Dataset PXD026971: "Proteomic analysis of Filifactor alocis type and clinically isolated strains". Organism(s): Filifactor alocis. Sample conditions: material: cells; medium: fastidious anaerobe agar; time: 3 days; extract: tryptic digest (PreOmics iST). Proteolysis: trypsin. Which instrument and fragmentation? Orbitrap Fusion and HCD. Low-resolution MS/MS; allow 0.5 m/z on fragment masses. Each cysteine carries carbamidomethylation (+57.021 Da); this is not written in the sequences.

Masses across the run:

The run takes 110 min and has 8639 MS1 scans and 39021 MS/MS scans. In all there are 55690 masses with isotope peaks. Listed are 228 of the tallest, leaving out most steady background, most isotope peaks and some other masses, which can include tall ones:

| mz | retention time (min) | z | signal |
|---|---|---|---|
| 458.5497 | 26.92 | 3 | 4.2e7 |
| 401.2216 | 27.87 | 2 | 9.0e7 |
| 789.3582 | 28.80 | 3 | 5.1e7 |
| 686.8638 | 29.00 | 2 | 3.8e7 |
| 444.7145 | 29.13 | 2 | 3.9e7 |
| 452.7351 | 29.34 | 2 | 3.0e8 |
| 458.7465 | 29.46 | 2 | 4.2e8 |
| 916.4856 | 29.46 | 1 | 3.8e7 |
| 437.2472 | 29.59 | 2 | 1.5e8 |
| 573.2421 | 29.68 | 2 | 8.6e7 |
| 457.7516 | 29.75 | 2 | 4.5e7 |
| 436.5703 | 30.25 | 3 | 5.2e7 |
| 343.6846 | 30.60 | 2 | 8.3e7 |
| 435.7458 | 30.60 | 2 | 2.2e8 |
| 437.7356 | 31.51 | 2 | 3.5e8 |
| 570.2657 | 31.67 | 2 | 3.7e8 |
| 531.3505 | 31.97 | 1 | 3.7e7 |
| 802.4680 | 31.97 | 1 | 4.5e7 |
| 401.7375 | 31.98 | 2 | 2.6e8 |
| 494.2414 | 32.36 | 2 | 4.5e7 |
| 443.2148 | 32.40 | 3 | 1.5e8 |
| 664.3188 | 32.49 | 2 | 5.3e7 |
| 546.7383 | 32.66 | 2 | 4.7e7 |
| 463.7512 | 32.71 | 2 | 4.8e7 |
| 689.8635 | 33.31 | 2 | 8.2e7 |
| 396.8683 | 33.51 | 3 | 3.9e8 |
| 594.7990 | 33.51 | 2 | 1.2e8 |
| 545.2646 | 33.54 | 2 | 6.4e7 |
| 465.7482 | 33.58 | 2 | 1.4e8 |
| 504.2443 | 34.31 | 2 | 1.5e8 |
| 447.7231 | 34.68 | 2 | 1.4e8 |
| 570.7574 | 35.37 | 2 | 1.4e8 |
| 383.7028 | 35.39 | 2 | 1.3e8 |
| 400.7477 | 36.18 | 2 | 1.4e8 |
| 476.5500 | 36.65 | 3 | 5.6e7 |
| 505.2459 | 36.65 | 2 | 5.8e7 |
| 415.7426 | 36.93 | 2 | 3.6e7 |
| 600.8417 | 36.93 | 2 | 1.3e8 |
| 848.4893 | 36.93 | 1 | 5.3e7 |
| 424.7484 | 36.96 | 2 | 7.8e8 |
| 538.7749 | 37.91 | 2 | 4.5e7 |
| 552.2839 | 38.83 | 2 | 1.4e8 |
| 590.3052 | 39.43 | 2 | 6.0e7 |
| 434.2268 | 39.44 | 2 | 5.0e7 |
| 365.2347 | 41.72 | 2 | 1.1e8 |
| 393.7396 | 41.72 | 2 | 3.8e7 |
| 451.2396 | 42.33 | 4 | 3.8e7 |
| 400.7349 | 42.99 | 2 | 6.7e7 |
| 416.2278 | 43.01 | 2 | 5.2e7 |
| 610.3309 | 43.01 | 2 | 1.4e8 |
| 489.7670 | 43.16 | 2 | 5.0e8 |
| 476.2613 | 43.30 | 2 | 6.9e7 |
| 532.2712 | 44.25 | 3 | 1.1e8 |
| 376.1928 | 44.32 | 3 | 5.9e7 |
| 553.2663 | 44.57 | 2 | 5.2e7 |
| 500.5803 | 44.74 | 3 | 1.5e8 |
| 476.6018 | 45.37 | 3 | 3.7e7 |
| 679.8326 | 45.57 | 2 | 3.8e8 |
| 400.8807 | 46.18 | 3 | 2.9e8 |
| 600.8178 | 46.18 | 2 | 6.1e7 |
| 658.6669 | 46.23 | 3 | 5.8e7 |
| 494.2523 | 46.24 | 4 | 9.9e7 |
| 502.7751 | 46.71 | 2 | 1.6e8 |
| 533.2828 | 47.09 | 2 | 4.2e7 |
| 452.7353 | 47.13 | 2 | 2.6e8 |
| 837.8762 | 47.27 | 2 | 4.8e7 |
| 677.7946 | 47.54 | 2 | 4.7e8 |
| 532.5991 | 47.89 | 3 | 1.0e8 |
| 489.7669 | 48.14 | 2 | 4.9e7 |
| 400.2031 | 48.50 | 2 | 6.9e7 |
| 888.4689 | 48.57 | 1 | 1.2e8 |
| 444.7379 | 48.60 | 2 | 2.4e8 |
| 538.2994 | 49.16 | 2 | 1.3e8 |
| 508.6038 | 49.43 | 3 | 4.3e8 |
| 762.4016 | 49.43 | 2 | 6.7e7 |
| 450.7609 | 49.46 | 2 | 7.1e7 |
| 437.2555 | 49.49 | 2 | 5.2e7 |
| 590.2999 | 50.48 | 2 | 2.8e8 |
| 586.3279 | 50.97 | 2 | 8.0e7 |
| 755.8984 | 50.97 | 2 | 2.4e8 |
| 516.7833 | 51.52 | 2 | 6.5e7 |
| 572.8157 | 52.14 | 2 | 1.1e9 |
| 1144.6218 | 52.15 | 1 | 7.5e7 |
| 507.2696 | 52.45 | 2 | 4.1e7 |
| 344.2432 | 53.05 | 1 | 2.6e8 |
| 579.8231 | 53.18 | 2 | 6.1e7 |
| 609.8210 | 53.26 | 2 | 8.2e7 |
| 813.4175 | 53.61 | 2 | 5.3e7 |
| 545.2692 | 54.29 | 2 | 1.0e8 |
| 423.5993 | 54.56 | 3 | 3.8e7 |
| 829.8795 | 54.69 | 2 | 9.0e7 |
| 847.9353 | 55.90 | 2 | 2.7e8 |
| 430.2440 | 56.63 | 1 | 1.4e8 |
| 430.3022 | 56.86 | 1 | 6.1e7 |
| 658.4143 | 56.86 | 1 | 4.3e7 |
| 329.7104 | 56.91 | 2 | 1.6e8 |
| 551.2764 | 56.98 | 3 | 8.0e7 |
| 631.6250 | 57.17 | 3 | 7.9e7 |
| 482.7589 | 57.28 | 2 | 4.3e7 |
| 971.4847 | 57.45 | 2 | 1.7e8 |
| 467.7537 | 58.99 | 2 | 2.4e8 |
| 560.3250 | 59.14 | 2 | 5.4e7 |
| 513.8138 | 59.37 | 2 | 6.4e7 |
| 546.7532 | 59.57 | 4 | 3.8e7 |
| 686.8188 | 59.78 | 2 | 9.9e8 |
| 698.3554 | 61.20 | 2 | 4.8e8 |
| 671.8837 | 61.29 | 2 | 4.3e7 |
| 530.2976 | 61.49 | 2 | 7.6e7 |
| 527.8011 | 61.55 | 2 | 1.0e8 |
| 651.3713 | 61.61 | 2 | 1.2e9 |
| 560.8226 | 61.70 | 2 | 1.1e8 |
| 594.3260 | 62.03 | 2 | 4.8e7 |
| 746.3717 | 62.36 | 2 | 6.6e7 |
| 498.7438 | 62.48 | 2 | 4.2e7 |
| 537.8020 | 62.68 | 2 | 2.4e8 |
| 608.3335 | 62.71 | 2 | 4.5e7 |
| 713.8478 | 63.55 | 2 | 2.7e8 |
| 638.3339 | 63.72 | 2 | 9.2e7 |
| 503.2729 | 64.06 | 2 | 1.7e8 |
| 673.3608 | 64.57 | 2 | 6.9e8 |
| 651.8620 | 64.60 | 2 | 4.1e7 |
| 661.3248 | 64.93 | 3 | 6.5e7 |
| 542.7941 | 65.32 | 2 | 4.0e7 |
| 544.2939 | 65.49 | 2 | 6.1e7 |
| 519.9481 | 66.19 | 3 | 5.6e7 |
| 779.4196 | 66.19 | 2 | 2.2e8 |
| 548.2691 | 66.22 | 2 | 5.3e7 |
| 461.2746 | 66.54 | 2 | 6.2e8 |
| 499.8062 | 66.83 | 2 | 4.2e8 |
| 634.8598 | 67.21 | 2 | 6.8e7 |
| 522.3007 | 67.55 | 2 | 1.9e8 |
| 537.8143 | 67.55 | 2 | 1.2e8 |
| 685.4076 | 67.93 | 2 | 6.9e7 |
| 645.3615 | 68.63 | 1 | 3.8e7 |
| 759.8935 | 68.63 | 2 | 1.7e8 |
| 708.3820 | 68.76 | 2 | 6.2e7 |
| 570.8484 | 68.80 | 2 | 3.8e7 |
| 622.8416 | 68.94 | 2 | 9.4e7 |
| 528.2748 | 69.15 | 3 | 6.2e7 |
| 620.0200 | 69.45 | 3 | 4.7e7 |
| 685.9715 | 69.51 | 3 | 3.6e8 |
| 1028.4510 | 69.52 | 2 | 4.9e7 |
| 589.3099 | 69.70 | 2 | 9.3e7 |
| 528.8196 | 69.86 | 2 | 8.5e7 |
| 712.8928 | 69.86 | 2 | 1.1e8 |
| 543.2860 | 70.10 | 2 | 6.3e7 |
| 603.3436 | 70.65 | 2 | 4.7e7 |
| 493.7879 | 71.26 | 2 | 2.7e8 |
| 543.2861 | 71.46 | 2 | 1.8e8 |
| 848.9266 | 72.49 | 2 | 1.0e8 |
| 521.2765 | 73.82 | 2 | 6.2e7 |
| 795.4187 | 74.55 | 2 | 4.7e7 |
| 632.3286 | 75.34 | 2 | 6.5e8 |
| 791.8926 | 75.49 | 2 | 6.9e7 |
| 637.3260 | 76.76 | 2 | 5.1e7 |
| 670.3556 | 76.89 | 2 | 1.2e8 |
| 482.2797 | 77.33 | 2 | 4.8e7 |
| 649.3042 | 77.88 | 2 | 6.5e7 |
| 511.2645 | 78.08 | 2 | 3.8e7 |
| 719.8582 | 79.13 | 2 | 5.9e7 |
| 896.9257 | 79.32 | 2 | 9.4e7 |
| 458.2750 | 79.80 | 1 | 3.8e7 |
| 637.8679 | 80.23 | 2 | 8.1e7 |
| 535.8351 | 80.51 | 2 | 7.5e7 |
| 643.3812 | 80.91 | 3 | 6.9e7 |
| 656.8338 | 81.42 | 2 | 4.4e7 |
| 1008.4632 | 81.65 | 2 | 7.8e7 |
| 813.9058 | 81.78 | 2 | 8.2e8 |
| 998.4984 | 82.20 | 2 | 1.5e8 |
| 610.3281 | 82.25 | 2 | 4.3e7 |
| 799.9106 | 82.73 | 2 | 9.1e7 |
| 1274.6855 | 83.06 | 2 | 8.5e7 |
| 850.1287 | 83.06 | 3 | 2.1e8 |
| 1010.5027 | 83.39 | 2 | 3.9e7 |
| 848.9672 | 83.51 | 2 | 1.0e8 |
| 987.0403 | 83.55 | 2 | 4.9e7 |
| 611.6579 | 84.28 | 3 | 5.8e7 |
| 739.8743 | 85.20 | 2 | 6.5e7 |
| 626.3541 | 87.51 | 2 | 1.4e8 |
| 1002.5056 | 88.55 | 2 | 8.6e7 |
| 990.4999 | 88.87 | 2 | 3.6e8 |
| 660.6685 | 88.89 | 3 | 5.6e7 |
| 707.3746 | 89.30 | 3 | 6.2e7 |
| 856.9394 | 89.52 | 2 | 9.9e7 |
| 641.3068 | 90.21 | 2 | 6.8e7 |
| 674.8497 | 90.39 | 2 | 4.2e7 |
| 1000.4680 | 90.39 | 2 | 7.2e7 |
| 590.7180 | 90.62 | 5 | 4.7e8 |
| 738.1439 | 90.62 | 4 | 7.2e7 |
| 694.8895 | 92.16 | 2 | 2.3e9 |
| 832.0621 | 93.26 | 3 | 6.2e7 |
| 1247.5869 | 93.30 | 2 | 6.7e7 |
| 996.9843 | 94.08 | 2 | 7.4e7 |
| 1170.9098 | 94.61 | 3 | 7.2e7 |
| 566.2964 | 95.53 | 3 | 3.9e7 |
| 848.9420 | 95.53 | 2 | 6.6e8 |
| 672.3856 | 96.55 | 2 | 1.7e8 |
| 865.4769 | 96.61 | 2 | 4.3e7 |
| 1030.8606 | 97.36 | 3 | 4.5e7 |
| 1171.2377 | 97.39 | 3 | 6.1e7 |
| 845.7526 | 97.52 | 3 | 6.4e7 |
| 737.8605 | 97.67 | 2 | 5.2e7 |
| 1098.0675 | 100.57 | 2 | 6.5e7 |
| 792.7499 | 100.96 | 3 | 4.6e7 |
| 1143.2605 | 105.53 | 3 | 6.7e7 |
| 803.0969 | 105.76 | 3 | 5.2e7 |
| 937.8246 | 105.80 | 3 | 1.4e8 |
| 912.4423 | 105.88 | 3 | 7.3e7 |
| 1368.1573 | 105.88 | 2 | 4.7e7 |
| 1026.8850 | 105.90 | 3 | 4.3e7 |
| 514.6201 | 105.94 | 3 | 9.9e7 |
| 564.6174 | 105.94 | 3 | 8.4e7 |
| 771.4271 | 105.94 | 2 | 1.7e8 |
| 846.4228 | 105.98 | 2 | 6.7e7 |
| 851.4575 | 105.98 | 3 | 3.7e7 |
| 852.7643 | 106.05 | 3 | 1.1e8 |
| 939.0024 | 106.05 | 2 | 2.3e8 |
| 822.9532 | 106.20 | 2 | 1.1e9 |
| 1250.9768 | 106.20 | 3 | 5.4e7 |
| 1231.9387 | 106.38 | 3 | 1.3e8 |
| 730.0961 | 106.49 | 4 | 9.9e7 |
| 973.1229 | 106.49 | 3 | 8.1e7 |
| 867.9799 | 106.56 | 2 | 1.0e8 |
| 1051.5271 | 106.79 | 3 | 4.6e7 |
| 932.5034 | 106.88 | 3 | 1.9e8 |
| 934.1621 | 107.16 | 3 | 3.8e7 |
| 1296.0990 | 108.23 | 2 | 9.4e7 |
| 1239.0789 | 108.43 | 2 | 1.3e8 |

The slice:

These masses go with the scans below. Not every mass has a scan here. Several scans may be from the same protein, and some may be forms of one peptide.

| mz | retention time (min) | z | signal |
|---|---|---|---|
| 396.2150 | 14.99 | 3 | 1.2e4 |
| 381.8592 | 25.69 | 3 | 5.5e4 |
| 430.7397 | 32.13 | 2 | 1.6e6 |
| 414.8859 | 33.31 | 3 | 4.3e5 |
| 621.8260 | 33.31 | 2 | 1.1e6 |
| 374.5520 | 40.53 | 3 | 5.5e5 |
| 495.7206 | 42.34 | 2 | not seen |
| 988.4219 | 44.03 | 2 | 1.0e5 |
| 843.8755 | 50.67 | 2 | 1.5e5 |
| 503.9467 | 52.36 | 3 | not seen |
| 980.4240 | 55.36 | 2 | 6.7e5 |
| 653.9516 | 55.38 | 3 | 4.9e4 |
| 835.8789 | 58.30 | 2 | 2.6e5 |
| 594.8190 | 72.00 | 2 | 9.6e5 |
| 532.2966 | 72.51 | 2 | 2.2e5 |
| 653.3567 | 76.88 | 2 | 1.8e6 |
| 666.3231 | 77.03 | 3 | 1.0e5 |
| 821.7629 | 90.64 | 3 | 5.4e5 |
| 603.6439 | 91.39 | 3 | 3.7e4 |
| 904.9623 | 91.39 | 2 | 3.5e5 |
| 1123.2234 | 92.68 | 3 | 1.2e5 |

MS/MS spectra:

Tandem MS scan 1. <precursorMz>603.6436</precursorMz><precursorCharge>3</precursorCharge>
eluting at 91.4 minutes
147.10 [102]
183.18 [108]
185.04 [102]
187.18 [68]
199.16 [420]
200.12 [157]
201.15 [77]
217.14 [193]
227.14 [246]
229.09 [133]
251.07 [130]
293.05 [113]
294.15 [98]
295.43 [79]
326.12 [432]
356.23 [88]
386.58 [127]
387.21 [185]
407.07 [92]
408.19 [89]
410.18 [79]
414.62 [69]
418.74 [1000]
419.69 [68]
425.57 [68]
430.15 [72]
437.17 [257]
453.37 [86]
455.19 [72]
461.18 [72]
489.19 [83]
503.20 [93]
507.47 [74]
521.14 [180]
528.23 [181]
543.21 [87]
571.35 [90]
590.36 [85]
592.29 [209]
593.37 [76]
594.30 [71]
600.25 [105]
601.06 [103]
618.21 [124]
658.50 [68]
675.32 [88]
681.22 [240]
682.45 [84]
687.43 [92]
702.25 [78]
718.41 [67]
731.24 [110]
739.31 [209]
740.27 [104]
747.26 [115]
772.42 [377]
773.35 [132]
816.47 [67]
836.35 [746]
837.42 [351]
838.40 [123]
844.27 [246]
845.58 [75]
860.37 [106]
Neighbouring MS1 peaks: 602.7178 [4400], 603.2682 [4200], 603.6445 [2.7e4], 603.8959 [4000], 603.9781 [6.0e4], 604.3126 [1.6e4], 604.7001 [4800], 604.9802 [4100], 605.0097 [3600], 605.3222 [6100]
Interpretation: LIEPLDYEPFANLM[Oxidation]K
Chance of being right: 0.99
Competing matches: none
Fragment matches: y1 = 147.10 | a2 = 199.16 | b2 = 227.14 | b3 = 356.23 | y3 = 407.07 | y7++ = 418.74 | y4-H2O = 503.20 | y4 = 521.14 | y5 = 592.29 | y5 13C = 593.37 | b10-H2O++ = 600.25 | b6 = 681.22 | y12-H2O++ = 718.41 | y6 = 739.31 | y6 13C = 740.27 | y7 = 836.35 | y7 13C = 837.42 | b7 = 844.27

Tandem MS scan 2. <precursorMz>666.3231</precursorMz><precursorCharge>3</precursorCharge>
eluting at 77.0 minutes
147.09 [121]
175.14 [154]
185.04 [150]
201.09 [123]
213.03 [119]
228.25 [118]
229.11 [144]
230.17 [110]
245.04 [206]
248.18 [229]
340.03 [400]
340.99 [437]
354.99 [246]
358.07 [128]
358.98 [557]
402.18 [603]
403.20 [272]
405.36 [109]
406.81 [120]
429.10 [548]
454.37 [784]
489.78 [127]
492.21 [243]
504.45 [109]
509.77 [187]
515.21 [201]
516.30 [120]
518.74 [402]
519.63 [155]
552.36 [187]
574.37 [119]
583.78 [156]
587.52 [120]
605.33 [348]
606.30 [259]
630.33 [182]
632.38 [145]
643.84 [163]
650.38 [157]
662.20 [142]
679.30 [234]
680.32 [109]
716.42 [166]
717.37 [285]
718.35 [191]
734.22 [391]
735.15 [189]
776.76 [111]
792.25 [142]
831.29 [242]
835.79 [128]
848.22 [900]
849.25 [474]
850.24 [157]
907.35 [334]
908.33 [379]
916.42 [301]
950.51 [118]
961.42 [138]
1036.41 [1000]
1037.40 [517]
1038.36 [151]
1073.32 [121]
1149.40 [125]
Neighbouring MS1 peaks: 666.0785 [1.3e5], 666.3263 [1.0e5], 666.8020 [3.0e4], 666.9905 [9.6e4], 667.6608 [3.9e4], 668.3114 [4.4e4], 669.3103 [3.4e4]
Interpretation: PYRFDIDELNEIDETK
Chance of being right: 0.99
Competing matches: none
Fragment matches: y1 = 147.09 | y2 = 248.18 | b5++ = 340.03 | b7++ = 454.37 | y4 = 492.21 | b8-H2O++ = 509.77 | b8++ = 518.74 | y5 = 605.33 | b10++ = 632.38 | b5 = 679.30 | b5 13C = 680.32 | y12++ or y6-NH3 = 717.37 | y6 = 734.22 | y6 13C = 735.15 | b6 = 792.25 | y7 = 848.22 | y7 13C = 849.25 | b7 = 907.35 | y15++ = 950.51 | y8 = 961.42 | b8 = 1036.41 | b8 13C = 1037.40 | b9 = 1149.40

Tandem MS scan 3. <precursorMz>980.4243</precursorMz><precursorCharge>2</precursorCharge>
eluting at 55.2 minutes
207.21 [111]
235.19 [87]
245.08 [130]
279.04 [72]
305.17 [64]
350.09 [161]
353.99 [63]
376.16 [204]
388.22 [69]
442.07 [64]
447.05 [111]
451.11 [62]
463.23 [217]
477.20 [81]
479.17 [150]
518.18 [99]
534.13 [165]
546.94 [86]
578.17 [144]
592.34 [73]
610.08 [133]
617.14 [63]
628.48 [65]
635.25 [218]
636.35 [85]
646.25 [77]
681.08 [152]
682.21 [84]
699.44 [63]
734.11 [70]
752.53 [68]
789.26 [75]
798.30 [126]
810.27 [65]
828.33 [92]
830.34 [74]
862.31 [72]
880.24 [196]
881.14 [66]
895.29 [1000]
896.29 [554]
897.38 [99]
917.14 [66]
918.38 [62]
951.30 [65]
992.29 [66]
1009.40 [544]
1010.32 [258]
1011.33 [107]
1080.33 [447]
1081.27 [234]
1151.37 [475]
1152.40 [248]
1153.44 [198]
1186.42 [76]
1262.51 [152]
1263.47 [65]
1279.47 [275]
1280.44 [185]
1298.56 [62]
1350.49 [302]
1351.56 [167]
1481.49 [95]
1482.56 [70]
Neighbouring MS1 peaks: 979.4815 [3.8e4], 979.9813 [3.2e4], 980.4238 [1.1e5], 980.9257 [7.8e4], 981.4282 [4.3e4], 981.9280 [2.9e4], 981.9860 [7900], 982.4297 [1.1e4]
Interpretation: AYDEMAQAANPYGDGTASK
Chance of being right: 0.99
Competing matches: none
Fragment matches: b2 = 235.19 | y3 = 305.17 | b3 = 350.09 | y4-H2O = 388.22 | a4 = 451.11 | y5 = 463.23 | b4 = 479.17 | y6 = 578.17 | b5 = 610.08 | y7-H2O = 617.14 | y7 = 635.25 | y7 13C = 636.35 | b6 = 681.08 | b6 13C = 682.21 | y8 = 798.30 | b8-H2O = 862.31 | b8 = 880.24 | b8 13C = 881.14 | y9 = 895.29 | y9 13C = 896.29 | b9 = 951.30 | y10-NH3 = 992.29 | y10 = 1009.40 | y10 13C = 1010.32 | y11 = 1080.33 | y11 13C = 1081.27 | y12 = 1151.37 | y12 13C = 1152.40 | y13-NH3 = 1262.51 | y13-NH3 13C = 1263.47 | y13 = 1279.47 | y13 13C = 1280.44 | y14 = 1350.49 | y14 13C = 1351.56 | y15 = 1481.49 | y15 13C = 1482.56

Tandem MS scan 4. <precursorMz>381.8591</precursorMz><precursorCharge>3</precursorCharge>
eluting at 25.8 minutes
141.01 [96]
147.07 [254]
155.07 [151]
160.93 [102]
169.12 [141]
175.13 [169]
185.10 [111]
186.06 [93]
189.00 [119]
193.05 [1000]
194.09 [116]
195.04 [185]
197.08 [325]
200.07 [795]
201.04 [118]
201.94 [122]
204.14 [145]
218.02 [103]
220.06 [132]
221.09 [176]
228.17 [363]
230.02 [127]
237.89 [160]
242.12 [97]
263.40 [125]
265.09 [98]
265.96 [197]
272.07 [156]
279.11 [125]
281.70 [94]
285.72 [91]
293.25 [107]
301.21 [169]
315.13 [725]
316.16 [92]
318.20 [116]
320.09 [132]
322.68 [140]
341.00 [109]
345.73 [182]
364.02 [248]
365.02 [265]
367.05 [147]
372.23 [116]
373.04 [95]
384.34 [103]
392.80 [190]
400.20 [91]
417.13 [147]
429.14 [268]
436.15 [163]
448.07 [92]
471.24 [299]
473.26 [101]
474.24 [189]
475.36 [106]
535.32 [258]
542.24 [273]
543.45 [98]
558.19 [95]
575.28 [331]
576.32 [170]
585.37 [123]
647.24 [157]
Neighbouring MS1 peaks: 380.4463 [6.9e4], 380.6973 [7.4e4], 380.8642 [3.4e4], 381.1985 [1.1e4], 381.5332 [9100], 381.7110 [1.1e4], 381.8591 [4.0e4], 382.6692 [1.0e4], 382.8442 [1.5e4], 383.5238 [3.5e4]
Interpretation: unidentified

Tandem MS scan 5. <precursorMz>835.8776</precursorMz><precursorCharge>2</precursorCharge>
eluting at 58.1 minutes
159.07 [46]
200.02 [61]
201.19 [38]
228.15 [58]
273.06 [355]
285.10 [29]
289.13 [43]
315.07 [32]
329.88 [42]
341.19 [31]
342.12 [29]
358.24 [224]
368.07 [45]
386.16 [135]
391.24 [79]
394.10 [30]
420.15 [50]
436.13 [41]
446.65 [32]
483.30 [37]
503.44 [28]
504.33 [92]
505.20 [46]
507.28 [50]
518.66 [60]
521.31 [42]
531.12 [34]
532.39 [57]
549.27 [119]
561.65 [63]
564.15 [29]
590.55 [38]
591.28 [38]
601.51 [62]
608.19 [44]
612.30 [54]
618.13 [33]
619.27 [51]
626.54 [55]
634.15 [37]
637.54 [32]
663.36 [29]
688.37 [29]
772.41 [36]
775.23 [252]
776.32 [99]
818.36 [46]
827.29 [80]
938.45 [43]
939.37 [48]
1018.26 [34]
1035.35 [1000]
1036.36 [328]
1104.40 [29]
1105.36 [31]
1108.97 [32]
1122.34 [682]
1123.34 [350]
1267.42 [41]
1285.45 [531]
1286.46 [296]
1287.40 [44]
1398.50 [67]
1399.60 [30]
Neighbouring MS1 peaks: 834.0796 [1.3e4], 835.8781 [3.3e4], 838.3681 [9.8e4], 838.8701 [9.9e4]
Interpretation: TGNIYSPYPEEMNR
Chance of being right: 0.99
Competing matches: none
Fragment matches: b2 = 159.07 | b3 = 273.06 | y2 = 289.13 | a4 = 358.24 | b4-H2O = 368.07 | b4 = 386.16 | y3 = 420.15 | a5 = 521.31 | b5 or y4 = 549.27 | y9++ = 561.65 | a6 = 608.19 | b6-H2O = 618.13 | b6-NH3 = 619.27 | y6 = 775.23 | y6 13C = 776.32 | y7 = 938.45 | y8-NH3 = 1018.26 | y8 = 1035.35 | y8 13C = 1036.36 | y9 = 1122.34 | y9 13C = 1123.34 | y10-H2O = 1267.42 | y10 = 1285.45 | y10 13C = 1286.46 | y11 = 1398.50 | y11 13C = 1399.60

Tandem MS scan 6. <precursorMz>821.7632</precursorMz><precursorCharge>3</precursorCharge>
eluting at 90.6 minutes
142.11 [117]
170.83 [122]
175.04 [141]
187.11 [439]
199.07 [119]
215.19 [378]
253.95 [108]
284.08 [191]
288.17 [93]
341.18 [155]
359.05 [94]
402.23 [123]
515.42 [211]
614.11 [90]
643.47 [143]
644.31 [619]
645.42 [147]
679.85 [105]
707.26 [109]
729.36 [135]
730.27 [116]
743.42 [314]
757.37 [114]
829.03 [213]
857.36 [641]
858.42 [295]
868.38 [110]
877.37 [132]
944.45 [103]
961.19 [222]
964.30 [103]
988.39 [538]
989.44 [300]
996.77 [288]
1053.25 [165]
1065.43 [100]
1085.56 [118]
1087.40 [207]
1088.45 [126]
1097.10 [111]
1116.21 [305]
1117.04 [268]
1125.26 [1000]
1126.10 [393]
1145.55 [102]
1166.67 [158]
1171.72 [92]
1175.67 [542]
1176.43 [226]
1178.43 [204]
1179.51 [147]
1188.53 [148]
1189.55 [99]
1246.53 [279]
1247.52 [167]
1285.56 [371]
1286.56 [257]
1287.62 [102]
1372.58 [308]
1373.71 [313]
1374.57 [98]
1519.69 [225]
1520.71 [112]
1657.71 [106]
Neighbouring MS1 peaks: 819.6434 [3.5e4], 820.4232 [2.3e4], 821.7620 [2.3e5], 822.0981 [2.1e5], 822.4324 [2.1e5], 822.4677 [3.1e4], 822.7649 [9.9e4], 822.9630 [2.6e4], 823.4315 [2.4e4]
Interpretation: LTGSLATYHFSPTVMNVENLLR
Chance of being right: 0.99
Competing matches: none
Fragment matches: y1 = 175.04 | a2 = 187.11 | b2 = 215.19 | y2 = 288.17 | b4-H2O = 341.18 | b4 = 359.05 | y11++ = 643.47 | y5 or b7 = 644.31 | b13-H2O++ = 679.85 | b14-H2O++ = 729.36 | y6 = 743.42 | y14++ = 829.03 | y7 = 857.36 | y7 13C = 858.42 | b9 = 944.45 | y16++ = 961.19 | y8 = 988.39 | y8 13C = 989.44 | y17++ = 996.77 | y18++ = 1053.25 | y9 = 1087.40 | y20-H2O++ = 1116.21 | y20++ = 1125.26 | b21++ = 1145.55 | y21-H2O++ = 1166.67 | y21++ = 1175.67 | b11 = 1178.43 | b11 13C = 1179.51 | y10 = 1188.53 | y10 13C = 1189.55 | y11 = 1285.56 | y11 13C = 1286.56 | y12 = 1372.58 | y12 13C = 1373.71 | y13 = 1519.69 | y13 13C = 1520.71

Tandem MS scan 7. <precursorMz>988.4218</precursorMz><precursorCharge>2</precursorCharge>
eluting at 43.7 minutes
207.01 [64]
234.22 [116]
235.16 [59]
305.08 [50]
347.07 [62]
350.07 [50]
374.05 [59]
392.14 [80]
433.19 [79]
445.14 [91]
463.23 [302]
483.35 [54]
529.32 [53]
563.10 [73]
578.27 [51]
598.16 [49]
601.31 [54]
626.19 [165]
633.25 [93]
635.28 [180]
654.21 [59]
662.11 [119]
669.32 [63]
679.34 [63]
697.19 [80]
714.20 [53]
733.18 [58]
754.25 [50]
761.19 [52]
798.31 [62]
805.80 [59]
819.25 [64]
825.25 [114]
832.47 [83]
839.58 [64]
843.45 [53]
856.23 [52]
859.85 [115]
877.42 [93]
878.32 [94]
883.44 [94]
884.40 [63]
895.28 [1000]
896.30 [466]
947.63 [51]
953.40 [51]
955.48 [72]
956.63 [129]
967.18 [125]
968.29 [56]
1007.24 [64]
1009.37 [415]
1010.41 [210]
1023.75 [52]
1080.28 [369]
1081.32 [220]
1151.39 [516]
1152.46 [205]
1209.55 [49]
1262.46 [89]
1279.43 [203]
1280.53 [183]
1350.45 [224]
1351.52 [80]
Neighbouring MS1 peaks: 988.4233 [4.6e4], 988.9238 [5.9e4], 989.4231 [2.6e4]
Relative to scan 3, this peptide measures about 15.99 Da heavier. Recurring here: that scan's y7, y8, y9, y10, y11, y12, y13 and y14. Moved by the same mass: scan 3's b5 to 626.19, b6 to 697.19, b9 to 967.18.
Interpretation: AYDEM[Oxidation]AQAANPYGDGTASK
Chance of being right: 0.99
Competing matches: none
Fragment matches: a2 = 207.01 | y2 = 234.22 | y3 = 305.08 | b3 = 350.07 | y5-H2O = 445.14 | y5 = 463.23 | y6 = 578.27 | a5 = 598.16 | b5 = 626.19 | y7 = 635.28 | a6 = 669.32 | b6-H2O = 679.34 | b6 = 697.19 | y8 = 798.31 | b7 = 825.25 | y9-H2O = 877.42 | b8-H2O or y9-NH3 = 878.32 | y9 = 895.28 | b9 = 967.18 | b9 13C = 968.29 | y10 = 1009.37 | y10 13C = 1010.41 | y11 = 1080.28 | y12 = 1151.39 | y12 13C = 1152.46 | y13-NH3 = 1262.46 | y13 = 1279.43 | y13 13C = 1280.53 | y14 = 1350.45 | y14 13C = 1351.52

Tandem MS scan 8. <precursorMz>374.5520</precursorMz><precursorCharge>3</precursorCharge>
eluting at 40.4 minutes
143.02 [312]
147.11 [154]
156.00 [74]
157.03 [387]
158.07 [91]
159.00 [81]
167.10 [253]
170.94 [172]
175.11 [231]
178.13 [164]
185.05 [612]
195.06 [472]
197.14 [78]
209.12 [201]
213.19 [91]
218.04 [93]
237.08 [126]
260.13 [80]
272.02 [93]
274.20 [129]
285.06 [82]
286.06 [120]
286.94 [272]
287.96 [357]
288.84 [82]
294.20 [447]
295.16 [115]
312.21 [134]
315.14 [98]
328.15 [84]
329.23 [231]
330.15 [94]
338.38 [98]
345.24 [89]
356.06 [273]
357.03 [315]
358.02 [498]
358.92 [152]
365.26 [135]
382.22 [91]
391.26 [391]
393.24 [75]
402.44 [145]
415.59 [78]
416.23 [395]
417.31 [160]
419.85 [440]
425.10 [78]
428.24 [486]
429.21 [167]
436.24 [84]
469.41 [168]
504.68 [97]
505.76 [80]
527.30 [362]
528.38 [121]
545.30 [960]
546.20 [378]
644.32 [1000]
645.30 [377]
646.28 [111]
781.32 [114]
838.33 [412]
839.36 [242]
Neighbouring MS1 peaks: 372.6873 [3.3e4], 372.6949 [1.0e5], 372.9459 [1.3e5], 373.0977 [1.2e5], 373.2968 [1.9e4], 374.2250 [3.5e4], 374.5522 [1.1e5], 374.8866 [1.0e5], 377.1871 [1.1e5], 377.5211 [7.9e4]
Interpretation: IAVGHVEAGLR
Chance of being right: 0.99
Competing matches: none
Fragment matches: y1-H2O or a2 = 157.03 | b2-H2O = 167.10 | y1 = 175.11 | b2 = 185.05 | y3-NH3 = 328.15 | y3 = 345.24 | y7++ = 391.26 | y4 = 416.23 | y8++ = 419.85 | y9++ = 469.41 | y10++ = 504.68 | y5 = 545.30 | y5 13C = 546.20 | y6 = 644.32 | y6 13C = 645.30 | y7 = 781.32 | y8 = 838.33 | y8 13C = 839.36

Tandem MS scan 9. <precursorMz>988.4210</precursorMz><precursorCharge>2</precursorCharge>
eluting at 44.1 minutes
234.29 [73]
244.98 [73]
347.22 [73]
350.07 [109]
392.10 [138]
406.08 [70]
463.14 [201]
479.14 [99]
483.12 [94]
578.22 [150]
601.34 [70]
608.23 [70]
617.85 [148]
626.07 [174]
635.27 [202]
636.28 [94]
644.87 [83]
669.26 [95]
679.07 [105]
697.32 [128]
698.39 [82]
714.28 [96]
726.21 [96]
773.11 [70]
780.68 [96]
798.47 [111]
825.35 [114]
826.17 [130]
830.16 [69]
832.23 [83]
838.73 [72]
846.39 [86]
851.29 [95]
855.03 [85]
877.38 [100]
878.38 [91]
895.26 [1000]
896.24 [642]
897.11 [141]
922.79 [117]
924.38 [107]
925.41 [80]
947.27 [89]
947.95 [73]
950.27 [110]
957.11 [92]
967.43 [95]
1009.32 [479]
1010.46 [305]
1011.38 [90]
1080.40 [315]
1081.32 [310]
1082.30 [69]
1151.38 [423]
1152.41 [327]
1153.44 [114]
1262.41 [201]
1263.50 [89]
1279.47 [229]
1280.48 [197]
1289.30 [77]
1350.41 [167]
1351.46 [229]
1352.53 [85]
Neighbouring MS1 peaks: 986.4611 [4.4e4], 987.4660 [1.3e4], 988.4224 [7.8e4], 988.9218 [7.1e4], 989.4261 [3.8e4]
Same precursor as scan 7 and at about the same time. Shared peaks include that scan's y6, y7, y9, y10, y11, y12, y13 and y14.
Interpretation: AYDEM[Oxidation]AQAANPYGDGTASK
Chance of being right: 0.99
Competing matches: none
Fragment matches: b3 = 350.07 | y4 = 406.08 | y5 = 463.14 | b4 = 479.14 | y6 = 578.22 | b5-H2O = 608.23 | b5 = 626.07 | y7 = 635.27 | y7 13C = 636.28 | b6-H2O = 679.07 | b7 = 825.35 | y9 = 895.26 | b9-NH3 = 950.27 | b9 = 967.43 | y10 = 1009.32 | y10 13C = 1010.46 | y11 = 1080.40 | y12 = 1151.38 | y12 13C = 1152.41 | y13 = 1279.47 | y13 13C = 1280.48 | y14 = 1350.41

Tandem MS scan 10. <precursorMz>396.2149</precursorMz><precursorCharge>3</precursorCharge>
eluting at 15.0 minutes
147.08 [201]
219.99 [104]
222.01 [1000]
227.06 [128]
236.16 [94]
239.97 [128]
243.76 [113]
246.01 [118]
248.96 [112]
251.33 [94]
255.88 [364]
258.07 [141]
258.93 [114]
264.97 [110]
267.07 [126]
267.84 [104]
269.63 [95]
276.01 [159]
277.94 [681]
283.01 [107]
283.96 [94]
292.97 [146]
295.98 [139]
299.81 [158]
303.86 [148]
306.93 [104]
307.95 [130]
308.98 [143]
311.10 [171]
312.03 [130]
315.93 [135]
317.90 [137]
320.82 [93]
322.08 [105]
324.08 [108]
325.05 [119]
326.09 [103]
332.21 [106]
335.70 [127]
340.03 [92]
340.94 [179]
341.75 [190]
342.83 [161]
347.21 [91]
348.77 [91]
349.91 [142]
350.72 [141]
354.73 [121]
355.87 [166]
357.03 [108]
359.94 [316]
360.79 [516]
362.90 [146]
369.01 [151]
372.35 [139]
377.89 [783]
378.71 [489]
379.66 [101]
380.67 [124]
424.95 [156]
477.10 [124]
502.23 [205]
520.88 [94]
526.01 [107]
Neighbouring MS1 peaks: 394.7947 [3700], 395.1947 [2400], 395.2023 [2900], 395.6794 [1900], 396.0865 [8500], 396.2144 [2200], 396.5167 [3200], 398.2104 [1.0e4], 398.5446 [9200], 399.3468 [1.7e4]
Interpretation: no confident match

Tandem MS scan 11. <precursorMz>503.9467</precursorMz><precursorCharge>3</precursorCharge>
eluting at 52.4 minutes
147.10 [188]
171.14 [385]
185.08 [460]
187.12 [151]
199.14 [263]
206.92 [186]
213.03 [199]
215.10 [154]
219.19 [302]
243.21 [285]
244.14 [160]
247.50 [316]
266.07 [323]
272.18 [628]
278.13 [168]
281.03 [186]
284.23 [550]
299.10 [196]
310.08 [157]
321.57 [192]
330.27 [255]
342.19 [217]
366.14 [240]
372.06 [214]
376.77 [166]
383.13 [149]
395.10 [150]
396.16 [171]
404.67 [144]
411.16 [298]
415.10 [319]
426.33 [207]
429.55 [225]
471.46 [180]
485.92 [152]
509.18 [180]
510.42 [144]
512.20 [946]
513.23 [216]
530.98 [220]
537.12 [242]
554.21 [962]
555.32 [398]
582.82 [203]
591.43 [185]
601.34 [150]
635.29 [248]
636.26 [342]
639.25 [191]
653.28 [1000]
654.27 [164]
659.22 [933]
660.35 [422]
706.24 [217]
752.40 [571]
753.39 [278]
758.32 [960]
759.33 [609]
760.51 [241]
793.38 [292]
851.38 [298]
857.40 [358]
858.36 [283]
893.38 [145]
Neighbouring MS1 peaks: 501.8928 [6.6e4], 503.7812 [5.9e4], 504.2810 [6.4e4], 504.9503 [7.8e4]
Interpretation: KN[Deamidated]PNVVVVFPMHK
Chance of being right: 0.70
Competing matches: KNPN[Deamidated]VVVVFPMHK (confidence 0.25)
These differ only in where the modification sits.
Fragment matches, taking the likeliest candidate: y1 = 147.10 | b3++ = 171.14 | y2-H2O = 266.07 | y2 = 284.23 | y5++ = 330.27 | b7++ = 376.77 | y3 = 415.10 | b8++ = 426.33 | y4 = 512.20 | y4 13C = 513.23 | b5 = 554.21 | b5 13C = 555.32 | b6-H2O = 635.29 | b6 = 653.28 | b6 13C = 654.27 | y5 = 659.22 | y5 13C = 660.35 | b7 = 752.40 | b7 13C = 753.39 | y6 = 758.32 | y6 13C = 759.33 | b8 = 851.38 | y7 = 857.40

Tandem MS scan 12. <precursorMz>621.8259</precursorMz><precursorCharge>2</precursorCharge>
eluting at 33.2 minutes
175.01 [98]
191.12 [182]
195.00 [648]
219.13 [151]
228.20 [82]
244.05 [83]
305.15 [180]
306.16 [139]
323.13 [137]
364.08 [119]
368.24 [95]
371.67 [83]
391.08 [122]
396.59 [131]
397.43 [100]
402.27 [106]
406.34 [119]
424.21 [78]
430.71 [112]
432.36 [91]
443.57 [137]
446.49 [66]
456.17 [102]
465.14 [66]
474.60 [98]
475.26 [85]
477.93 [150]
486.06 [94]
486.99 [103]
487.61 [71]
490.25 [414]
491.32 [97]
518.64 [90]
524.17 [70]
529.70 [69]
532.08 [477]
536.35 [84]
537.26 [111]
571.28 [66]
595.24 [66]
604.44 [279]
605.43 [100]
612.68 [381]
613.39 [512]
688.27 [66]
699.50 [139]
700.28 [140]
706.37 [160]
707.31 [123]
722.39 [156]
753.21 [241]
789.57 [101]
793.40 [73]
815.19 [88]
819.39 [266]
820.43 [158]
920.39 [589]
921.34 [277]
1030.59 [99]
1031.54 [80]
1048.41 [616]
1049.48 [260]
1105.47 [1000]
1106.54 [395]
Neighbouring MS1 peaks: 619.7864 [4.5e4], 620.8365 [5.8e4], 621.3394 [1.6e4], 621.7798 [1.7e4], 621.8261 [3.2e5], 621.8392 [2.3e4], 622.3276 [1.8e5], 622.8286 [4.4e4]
Interpretation: HGQTITDITTR
Chance of being right: 0.99
Competing matches: none
Fragment matches: y1 = 175.01 | b2 = 195.00 | b3-H2O = 305.15 | b3 = 323.13 | b4 = 424.21 | y4 = 490.25 | y4 13C = 491.32 | b5 = 537.26 | precursor-H2O++ = 612.68 | y6-H2O = 688.27 | y6 = 706.37 | b7 = 753.21 | y7 = 819.39 | y7 13C = 820.43 | y8 = 920.39 | y8 13C = 921.34 | y9 = 1048.41 | y9 13C = 1049.48 | y10 = 1105.47 | y10 13C = 1106.54

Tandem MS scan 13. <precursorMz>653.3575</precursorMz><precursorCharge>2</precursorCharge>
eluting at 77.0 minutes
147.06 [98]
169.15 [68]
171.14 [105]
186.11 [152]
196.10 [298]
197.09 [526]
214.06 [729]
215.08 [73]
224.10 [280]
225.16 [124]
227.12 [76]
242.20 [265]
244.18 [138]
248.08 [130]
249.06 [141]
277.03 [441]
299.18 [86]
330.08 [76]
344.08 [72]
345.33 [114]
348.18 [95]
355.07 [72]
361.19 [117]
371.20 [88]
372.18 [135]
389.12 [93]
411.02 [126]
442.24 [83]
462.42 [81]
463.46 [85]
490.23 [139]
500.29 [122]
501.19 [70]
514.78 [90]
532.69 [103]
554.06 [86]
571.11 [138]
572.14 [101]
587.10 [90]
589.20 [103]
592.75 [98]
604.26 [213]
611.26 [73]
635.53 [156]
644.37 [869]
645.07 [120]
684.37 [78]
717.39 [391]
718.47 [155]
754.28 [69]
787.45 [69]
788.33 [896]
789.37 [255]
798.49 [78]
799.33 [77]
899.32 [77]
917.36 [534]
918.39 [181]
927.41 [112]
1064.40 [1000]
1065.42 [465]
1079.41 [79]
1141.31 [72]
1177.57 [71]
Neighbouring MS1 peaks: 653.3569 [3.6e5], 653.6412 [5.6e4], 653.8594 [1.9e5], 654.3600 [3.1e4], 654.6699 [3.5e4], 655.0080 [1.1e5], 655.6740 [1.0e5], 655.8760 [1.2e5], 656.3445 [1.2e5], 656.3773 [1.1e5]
Interpretation: QIFEAINELTK
Chance of being right: 0.99
Competing matches: none
Fragment matches: y1 = 147.06 | a2 = 214.06 | b2-H2O = 224.10 | b2 = 242.20 | y2 = 248.08 | y3-NH3 = 344.08 | y3 or a3 = 361.19 | b3-H2O = 371.20 | b3-NH3 = 372.18 | b3 = 389.12 | y4 = 490.23 | b4-H2O = 500.29 | y9++ = 532.69 | b5 = 589.20 | y5 = 604.26 | precursor-H2O++ = 644.37 | b6-H2O = 684.37 | y6 = 717.39 | y6 13C = 718.47 | y7 = 788.33 | y7 13C = 789.37 | b7-H2O = 798.49 | y8-H2O = 899.32 | y8 = 917.36 | y8 13C = 918.39 | b8-H2O = 927.41 | y9 = 1064.40 | y9 13C = 1065.42 | y10 = 1177.57

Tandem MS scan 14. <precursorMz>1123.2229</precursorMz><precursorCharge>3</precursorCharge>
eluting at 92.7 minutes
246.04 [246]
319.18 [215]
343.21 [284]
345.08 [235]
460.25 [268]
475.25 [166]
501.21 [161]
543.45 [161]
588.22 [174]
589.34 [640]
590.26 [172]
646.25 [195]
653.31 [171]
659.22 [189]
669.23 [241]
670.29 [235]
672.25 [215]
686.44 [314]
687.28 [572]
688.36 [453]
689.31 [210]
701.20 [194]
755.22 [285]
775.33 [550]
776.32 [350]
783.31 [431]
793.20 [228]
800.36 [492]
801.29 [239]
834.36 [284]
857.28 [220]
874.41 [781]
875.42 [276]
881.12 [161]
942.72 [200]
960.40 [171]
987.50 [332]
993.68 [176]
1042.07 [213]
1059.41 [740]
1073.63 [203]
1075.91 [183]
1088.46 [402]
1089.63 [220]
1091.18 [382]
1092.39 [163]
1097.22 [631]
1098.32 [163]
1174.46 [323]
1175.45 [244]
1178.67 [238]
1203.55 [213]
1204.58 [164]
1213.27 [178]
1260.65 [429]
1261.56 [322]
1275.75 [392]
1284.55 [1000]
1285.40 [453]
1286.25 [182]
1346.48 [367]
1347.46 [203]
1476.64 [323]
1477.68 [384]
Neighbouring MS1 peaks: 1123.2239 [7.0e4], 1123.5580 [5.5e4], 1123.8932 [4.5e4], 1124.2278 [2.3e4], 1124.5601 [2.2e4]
Interpretation: NMVDQVLPNYPAYQSGISEGDTIVSVNGVATK isolated at M+1
Chance of being right: 0.90
Competing matches: NMVDQVLPN[Deamidated]YPAYQSGISEGDTIVSVNGVATK (confidence 0.05)
A deamidated peptide is hard to tell from a heavier isotope of the unmodified one.
Fragment matches, taking the likeliest candidate: b2 = 246.04 | y3 = 319.18 | b3 = 345.08 | b4 = 460.25 | y5 = 475.25 | b5 = 588.22 | y6 = 589.34 | y6 13C = 590.26 | a6 = 659.22 | b6-H2O = 669.23 | b6 = 687.28 | y7 = 688.36 | y7 13C = 689.31 | y8 = 775.33 | y8 13C = 776.32 | b7-NH3 = 783.31 | b7 = 800.36 | b7 13C = 801.29 | y9 = 874.41 | y9 13C = 875.42 | y10 = 987.50 | b20-H2O++ = 1073.63 | y11 = 1088.46 | y11 13C = 1089.63 | y22++ = 1097.22 | b10 = 1174.46 | b10 13C = 1175.45 | y23++ = 1178.67 | y12 = 1203.55 | y12 13C = 1204.58 | y13 = 1260.65 | y13 13C = 1261.56 | y25++ = 1284.55 | y15 = 1476.64 | a13 = 1477.68

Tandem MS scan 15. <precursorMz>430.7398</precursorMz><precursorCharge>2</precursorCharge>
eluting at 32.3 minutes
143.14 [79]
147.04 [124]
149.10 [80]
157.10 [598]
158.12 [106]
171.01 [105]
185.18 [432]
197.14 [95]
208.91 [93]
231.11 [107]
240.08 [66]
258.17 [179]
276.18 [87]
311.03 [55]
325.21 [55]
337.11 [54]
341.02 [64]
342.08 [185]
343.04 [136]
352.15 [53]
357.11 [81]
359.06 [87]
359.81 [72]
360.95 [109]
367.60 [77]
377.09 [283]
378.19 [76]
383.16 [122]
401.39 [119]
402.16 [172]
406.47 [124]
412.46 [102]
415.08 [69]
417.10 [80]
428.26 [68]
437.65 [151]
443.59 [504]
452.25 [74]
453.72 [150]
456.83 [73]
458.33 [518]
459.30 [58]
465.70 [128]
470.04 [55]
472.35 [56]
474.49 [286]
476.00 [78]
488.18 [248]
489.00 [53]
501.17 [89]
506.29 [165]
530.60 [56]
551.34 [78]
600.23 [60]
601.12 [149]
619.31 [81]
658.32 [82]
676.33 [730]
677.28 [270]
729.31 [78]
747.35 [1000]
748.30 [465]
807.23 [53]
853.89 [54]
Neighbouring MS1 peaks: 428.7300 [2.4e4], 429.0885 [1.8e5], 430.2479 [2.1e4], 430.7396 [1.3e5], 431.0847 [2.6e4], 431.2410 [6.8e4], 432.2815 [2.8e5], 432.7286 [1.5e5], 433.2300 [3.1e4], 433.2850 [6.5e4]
Interpretation: IAGIETEK
Chance of being right: 0.99
Competing matches: none
Fragment matches: y1 = 147.04 | a2 = 157.10 | b2 = 185.18 | y2-H2O = 258.17 | y2 = 276.18 | b4-H2O = 337.11 | y3 = 377.09 | y3 13C = 378.19 | y4-H2O = 488.18 | y4-H2O 13C = 489.00 | y4 = 506.29 | y5 = 619.31 | y6-H2O = 658.32 | y6 = 676.33 | y6 13C = 677.28 | y7-H2O = 729.31 | y7 = 747.35 | y7 13C = 748.30

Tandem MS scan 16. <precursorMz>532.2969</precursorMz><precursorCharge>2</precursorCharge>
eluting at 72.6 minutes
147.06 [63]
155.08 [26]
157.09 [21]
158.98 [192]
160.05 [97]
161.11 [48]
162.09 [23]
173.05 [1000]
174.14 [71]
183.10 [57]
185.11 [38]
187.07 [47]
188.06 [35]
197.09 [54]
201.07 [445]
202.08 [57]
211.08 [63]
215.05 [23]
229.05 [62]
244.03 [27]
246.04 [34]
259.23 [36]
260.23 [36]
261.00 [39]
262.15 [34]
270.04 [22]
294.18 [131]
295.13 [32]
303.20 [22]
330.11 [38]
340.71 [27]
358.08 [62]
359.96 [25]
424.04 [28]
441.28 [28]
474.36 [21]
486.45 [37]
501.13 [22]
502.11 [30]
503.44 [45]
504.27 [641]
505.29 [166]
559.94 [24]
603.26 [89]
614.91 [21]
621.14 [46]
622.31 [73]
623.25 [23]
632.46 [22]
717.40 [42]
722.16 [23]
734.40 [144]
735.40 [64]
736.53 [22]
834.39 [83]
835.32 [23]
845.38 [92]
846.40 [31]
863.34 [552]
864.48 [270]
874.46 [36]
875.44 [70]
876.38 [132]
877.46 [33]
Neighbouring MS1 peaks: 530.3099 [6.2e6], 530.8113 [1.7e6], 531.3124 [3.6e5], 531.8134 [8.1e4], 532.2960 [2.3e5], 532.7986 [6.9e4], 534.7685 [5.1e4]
Interpretation: TVEMVPIFK
Chance of being right: 0.99
Competing matches: none
Fragment matches: y1 = 147.06 | a2 = 173.05 | b2-H2O = 183.10 | b2 = 201.07 | y2 = 294.18 | b3 = 330.11 | y4 = 504.27 | y4 13C = 505.29 | y5 = 603.26 | y6-NH3 = 717.40 | y6 = 734.40 | y6 13C = 735.40 | y7-H2O = 845.38 | y7 = 863.34 | y7 13C = 864.48

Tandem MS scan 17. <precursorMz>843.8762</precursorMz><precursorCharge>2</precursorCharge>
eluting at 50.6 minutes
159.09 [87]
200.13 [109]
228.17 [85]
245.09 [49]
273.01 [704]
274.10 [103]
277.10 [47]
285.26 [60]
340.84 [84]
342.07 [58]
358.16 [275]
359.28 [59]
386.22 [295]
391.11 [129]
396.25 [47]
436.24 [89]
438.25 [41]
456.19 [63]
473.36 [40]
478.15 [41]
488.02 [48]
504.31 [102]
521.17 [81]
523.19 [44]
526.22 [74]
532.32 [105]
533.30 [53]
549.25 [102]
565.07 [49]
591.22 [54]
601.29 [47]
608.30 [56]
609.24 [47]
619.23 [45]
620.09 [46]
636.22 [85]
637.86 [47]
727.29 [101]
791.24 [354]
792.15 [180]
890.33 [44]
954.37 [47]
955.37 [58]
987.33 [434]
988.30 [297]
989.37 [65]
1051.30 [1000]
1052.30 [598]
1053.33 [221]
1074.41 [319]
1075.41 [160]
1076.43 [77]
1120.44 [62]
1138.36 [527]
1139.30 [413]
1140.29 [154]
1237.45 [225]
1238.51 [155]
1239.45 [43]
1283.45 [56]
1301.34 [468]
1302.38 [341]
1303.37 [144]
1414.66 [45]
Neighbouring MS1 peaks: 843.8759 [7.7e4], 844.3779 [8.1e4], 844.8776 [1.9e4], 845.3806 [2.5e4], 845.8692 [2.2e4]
Compared with scan 5, the neutral mass is about 16.00 Da heavier. Shared peaks include that scan's b2, b3 and b4. Moved by the same mass: that scan's y3 to 436.24, y6 to 791.24, y7 to 954.37, y8 to 1051.30, y9 to 1138.36.
Interpretation: TGNIYSPYPEEM[Oxidation]NR
Chance of being right: 0.99
Competing matches: none
Fragment matches: b2 = 159.09 | a3 = 245.09 | b3 = 273.01 | a4 = 358.16 | b4 = 386.22 | y3 = 436.24 | a5 = 521.17 | y8++ = 526.22 | b5 = 549.25 | y4 = 565.07 | a6 = 608.30 | b6-NH3 = 619.23 | b6 = 636.22 | y6 = 791.24 | y6 13C = 792.15 | y7 = 954.37 | y8 = 1051.30 | y8 13C = 1052.30 | y9-H2O = 1120.44 | y9 = 1138.36 | y9 13C = 1139.30 | y10-H2O = 1283.45 | y10 = 1301.34 | y10 13C = 1302.38 | y11 = 1414.66

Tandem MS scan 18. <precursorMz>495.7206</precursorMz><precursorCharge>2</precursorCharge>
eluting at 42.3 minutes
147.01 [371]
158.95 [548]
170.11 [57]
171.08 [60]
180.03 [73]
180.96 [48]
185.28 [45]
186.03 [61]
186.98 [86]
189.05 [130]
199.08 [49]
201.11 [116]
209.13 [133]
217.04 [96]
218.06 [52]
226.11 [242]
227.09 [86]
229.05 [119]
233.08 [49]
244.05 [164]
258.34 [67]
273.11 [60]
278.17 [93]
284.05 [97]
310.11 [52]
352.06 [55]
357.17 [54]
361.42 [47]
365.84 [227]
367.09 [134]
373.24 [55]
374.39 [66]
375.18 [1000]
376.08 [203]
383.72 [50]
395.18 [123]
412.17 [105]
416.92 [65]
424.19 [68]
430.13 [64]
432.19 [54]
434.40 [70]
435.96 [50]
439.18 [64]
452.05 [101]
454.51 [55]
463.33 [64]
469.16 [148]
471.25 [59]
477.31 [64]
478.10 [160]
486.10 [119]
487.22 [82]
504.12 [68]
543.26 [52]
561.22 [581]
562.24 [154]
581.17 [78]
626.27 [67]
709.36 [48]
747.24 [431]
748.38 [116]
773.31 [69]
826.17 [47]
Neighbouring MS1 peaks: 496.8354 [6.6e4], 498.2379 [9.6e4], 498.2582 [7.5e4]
Interpretation: ENWGEPMK
Chance of being right: 0.99
Competing matches: none
Fragment matches: y1 = 147.01 | immonium W = 158.95 | b2-H2O = 226.11 | b2 = 244.05 | y2 = 278.17 | y3-H2O = 357.17 | y3 = 375.18 | y3 13C = 376.08 | b3-H2O = 412.17 | b3 = 430.13 | b4-H2O = 469.16 | y4 = 504.12 | y5-H2O = 543.26 | y5 = 561.22 | y5 13C = 562.24 | y6 = 747.24 | y6 13C = 748.38

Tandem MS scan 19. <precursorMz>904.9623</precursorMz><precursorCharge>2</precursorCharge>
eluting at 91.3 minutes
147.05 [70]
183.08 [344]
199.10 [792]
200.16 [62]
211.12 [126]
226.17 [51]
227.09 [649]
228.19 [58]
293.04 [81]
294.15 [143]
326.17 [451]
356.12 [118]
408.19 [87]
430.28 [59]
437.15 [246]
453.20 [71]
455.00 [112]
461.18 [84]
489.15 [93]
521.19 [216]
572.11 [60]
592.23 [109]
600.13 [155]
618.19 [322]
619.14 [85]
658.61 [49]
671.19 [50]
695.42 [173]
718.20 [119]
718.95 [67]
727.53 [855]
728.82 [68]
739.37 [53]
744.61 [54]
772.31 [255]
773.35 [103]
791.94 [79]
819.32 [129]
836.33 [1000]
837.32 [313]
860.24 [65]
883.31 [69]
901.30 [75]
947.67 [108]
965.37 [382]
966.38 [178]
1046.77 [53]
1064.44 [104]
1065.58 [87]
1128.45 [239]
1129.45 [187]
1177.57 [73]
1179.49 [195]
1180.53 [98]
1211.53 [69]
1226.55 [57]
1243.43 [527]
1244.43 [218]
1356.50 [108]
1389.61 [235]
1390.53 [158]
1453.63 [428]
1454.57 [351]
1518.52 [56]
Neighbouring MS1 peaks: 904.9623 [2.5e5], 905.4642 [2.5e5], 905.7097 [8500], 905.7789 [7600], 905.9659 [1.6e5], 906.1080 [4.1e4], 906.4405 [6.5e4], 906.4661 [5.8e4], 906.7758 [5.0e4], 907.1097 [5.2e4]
Same neutral mass as scan 1, in a different charge state and at about the same time. The peaks in common include scan 1's b2, b3, y1, y4, y5, y6 and y7.
Interpretation: LIEPLDYEPFANLM[Oxidation]K
Chance of being right: 0.99
Competing matches: none
Fragment matches: y1 = 147.05 | a2 = 199.10 | b2 = 227.09 | y2 = 294.15 | b3 = 356.12 | b4 = 453.20 | y4 = 521.19 | y5 = 592.23 | y12++ = 727.53 | y6 = 739.37 | y13++ = 791.94 | y7-NH3 = 819.32 | y7 = 836.33 | y7 13C = 837.32 | y8 = 965.37 | y8 13C = 966.38 | y9 = 1128.45 | y9 13C = 1129.45 | y10-NH3 = 1226.55 | y10 = 1243.43 | y10 13C = 1244.43 | y11 = 1356.50 | y12 = 1453.63 | y12 13C = 1454.57

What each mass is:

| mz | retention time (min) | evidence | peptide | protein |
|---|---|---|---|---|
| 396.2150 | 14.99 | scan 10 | unknown | - |
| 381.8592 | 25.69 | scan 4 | unknown | - |
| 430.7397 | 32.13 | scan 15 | IAGIETEK | UDP-N-acetylglucosamine 2-epimerase (non-hydrolyzing) (D6GTR8) |
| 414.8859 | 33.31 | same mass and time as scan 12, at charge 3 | HGQTITDITTR | UDP-N-acetylglucosamine 2-epimerase (non-hydrolyzing) (D6GTR8) |
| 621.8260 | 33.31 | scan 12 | HGQTITDITTR | UDP-N-acetylglucosamine 2-epimerase (non-hydrolyzing) (D6GTR8) |
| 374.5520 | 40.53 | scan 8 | IAVGHVEAGLR | UDP-N-acetylglucosamine 2-epimerase (non-hydrolyzing) (D6GTR8) |
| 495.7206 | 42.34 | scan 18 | ENWGEPMK | UDP-N-acetylglucosamine 2-epimerase (non-hydrolyzing) (D6GTR8) |
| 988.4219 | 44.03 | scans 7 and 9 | AYDEM[Oxidation]AQAANPYGDGTASK | UDP-N-acetylglucosamine 2-epimerase (non-hydrolyzing) (D6GTR8) |
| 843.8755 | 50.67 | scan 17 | TGNIYSPYPEEM[Oxidation]NR | UDP-N-acetylglucosamine 2-epimerase (non-hydrolyzing) (D6GTR8) |
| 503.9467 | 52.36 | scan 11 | KN[Deamidated]PNVVVVFPMHK (site uncertain) | UDP-N-acetylglucosamine 2-epimerase (non-hydrolyzing) (D6GTR8) |
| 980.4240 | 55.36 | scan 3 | AYDEMAQAANPYGDGTASK | UDP-N-acetylglucosamine 2-epimerase (non-hydrolyzing) (D6GTR8) |
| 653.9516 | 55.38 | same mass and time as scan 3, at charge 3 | AYDEMAQAANPYGDGTASK | UDP-N-acetylglucosamine 2-epimerase (non-hydrolyzing) (D6GTR8) |
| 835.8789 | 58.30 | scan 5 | TGNIYSPYPEEMNR | UDP-N-acetylglucosamine 2-epimerase (non-hydrolyzing) (D6GTR8) |
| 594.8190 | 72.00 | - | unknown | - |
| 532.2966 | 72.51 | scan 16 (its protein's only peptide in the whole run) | TVEMVPIFK | rseP (rests on one peptide) |
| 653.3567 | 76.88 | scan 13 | QIFEAINELTK | UDP-N-acetylglucosamine 2-epimerase (non-hydrolyzing) (D6GTR8) |
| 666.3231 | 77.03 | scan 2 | PYRFDIDELNEIDETK | UDP-N-acetylglucosamine 2-epimerase (non-hydrolyzing) (D6GTR8) |
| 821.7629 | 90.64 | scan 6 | LTGSLATYHFSPTVMNVENLLR | UDP-N-acetylglucosamine 2-epimerase (non-hydrolyzing) (D6GTR8) |
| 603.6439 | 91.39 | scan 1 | LIEPLDYEPFANLM[Oxidation]K | UDP-N-acetylglucosamine 2-epimerase (non-hydrolyzing) (D6GTR8) |
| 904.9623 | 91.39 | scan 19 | LIEPLDYEPFANLM[Oxidation]K | UDP-N-acetylglucosamine 2-epimerase (non-hydrolyzing) (D6GTR8) |
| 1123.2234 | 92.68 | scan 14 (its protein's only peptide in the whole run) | NMVDQVLPNYPAYQSGISEGDTIVSVNGVATK isolated at M+1 | rseP (rests on one peptide) |

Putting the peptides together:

- Scans 1, 2, 3, 5, 6, 7, 8, 9, 11, 12, 13, 15, 17, 18 and 19: 11 peptides of UDP-N-acetylglucosamine 2-epimerase (non-hydrolyzing) (HMPREF0389_01507, D6GTR8). These scans cover residues 66-76, 114-138, 140-161, 187-202, 214-245, 265-279, 322-329 and 343-361 of its 377 residues.
- Scans 14 and 16: 2 peptides of RIP metalloprotease RseP (rseP, D6GRA7). These scans cover residues 125-156 and 187-195 of its 343 residues.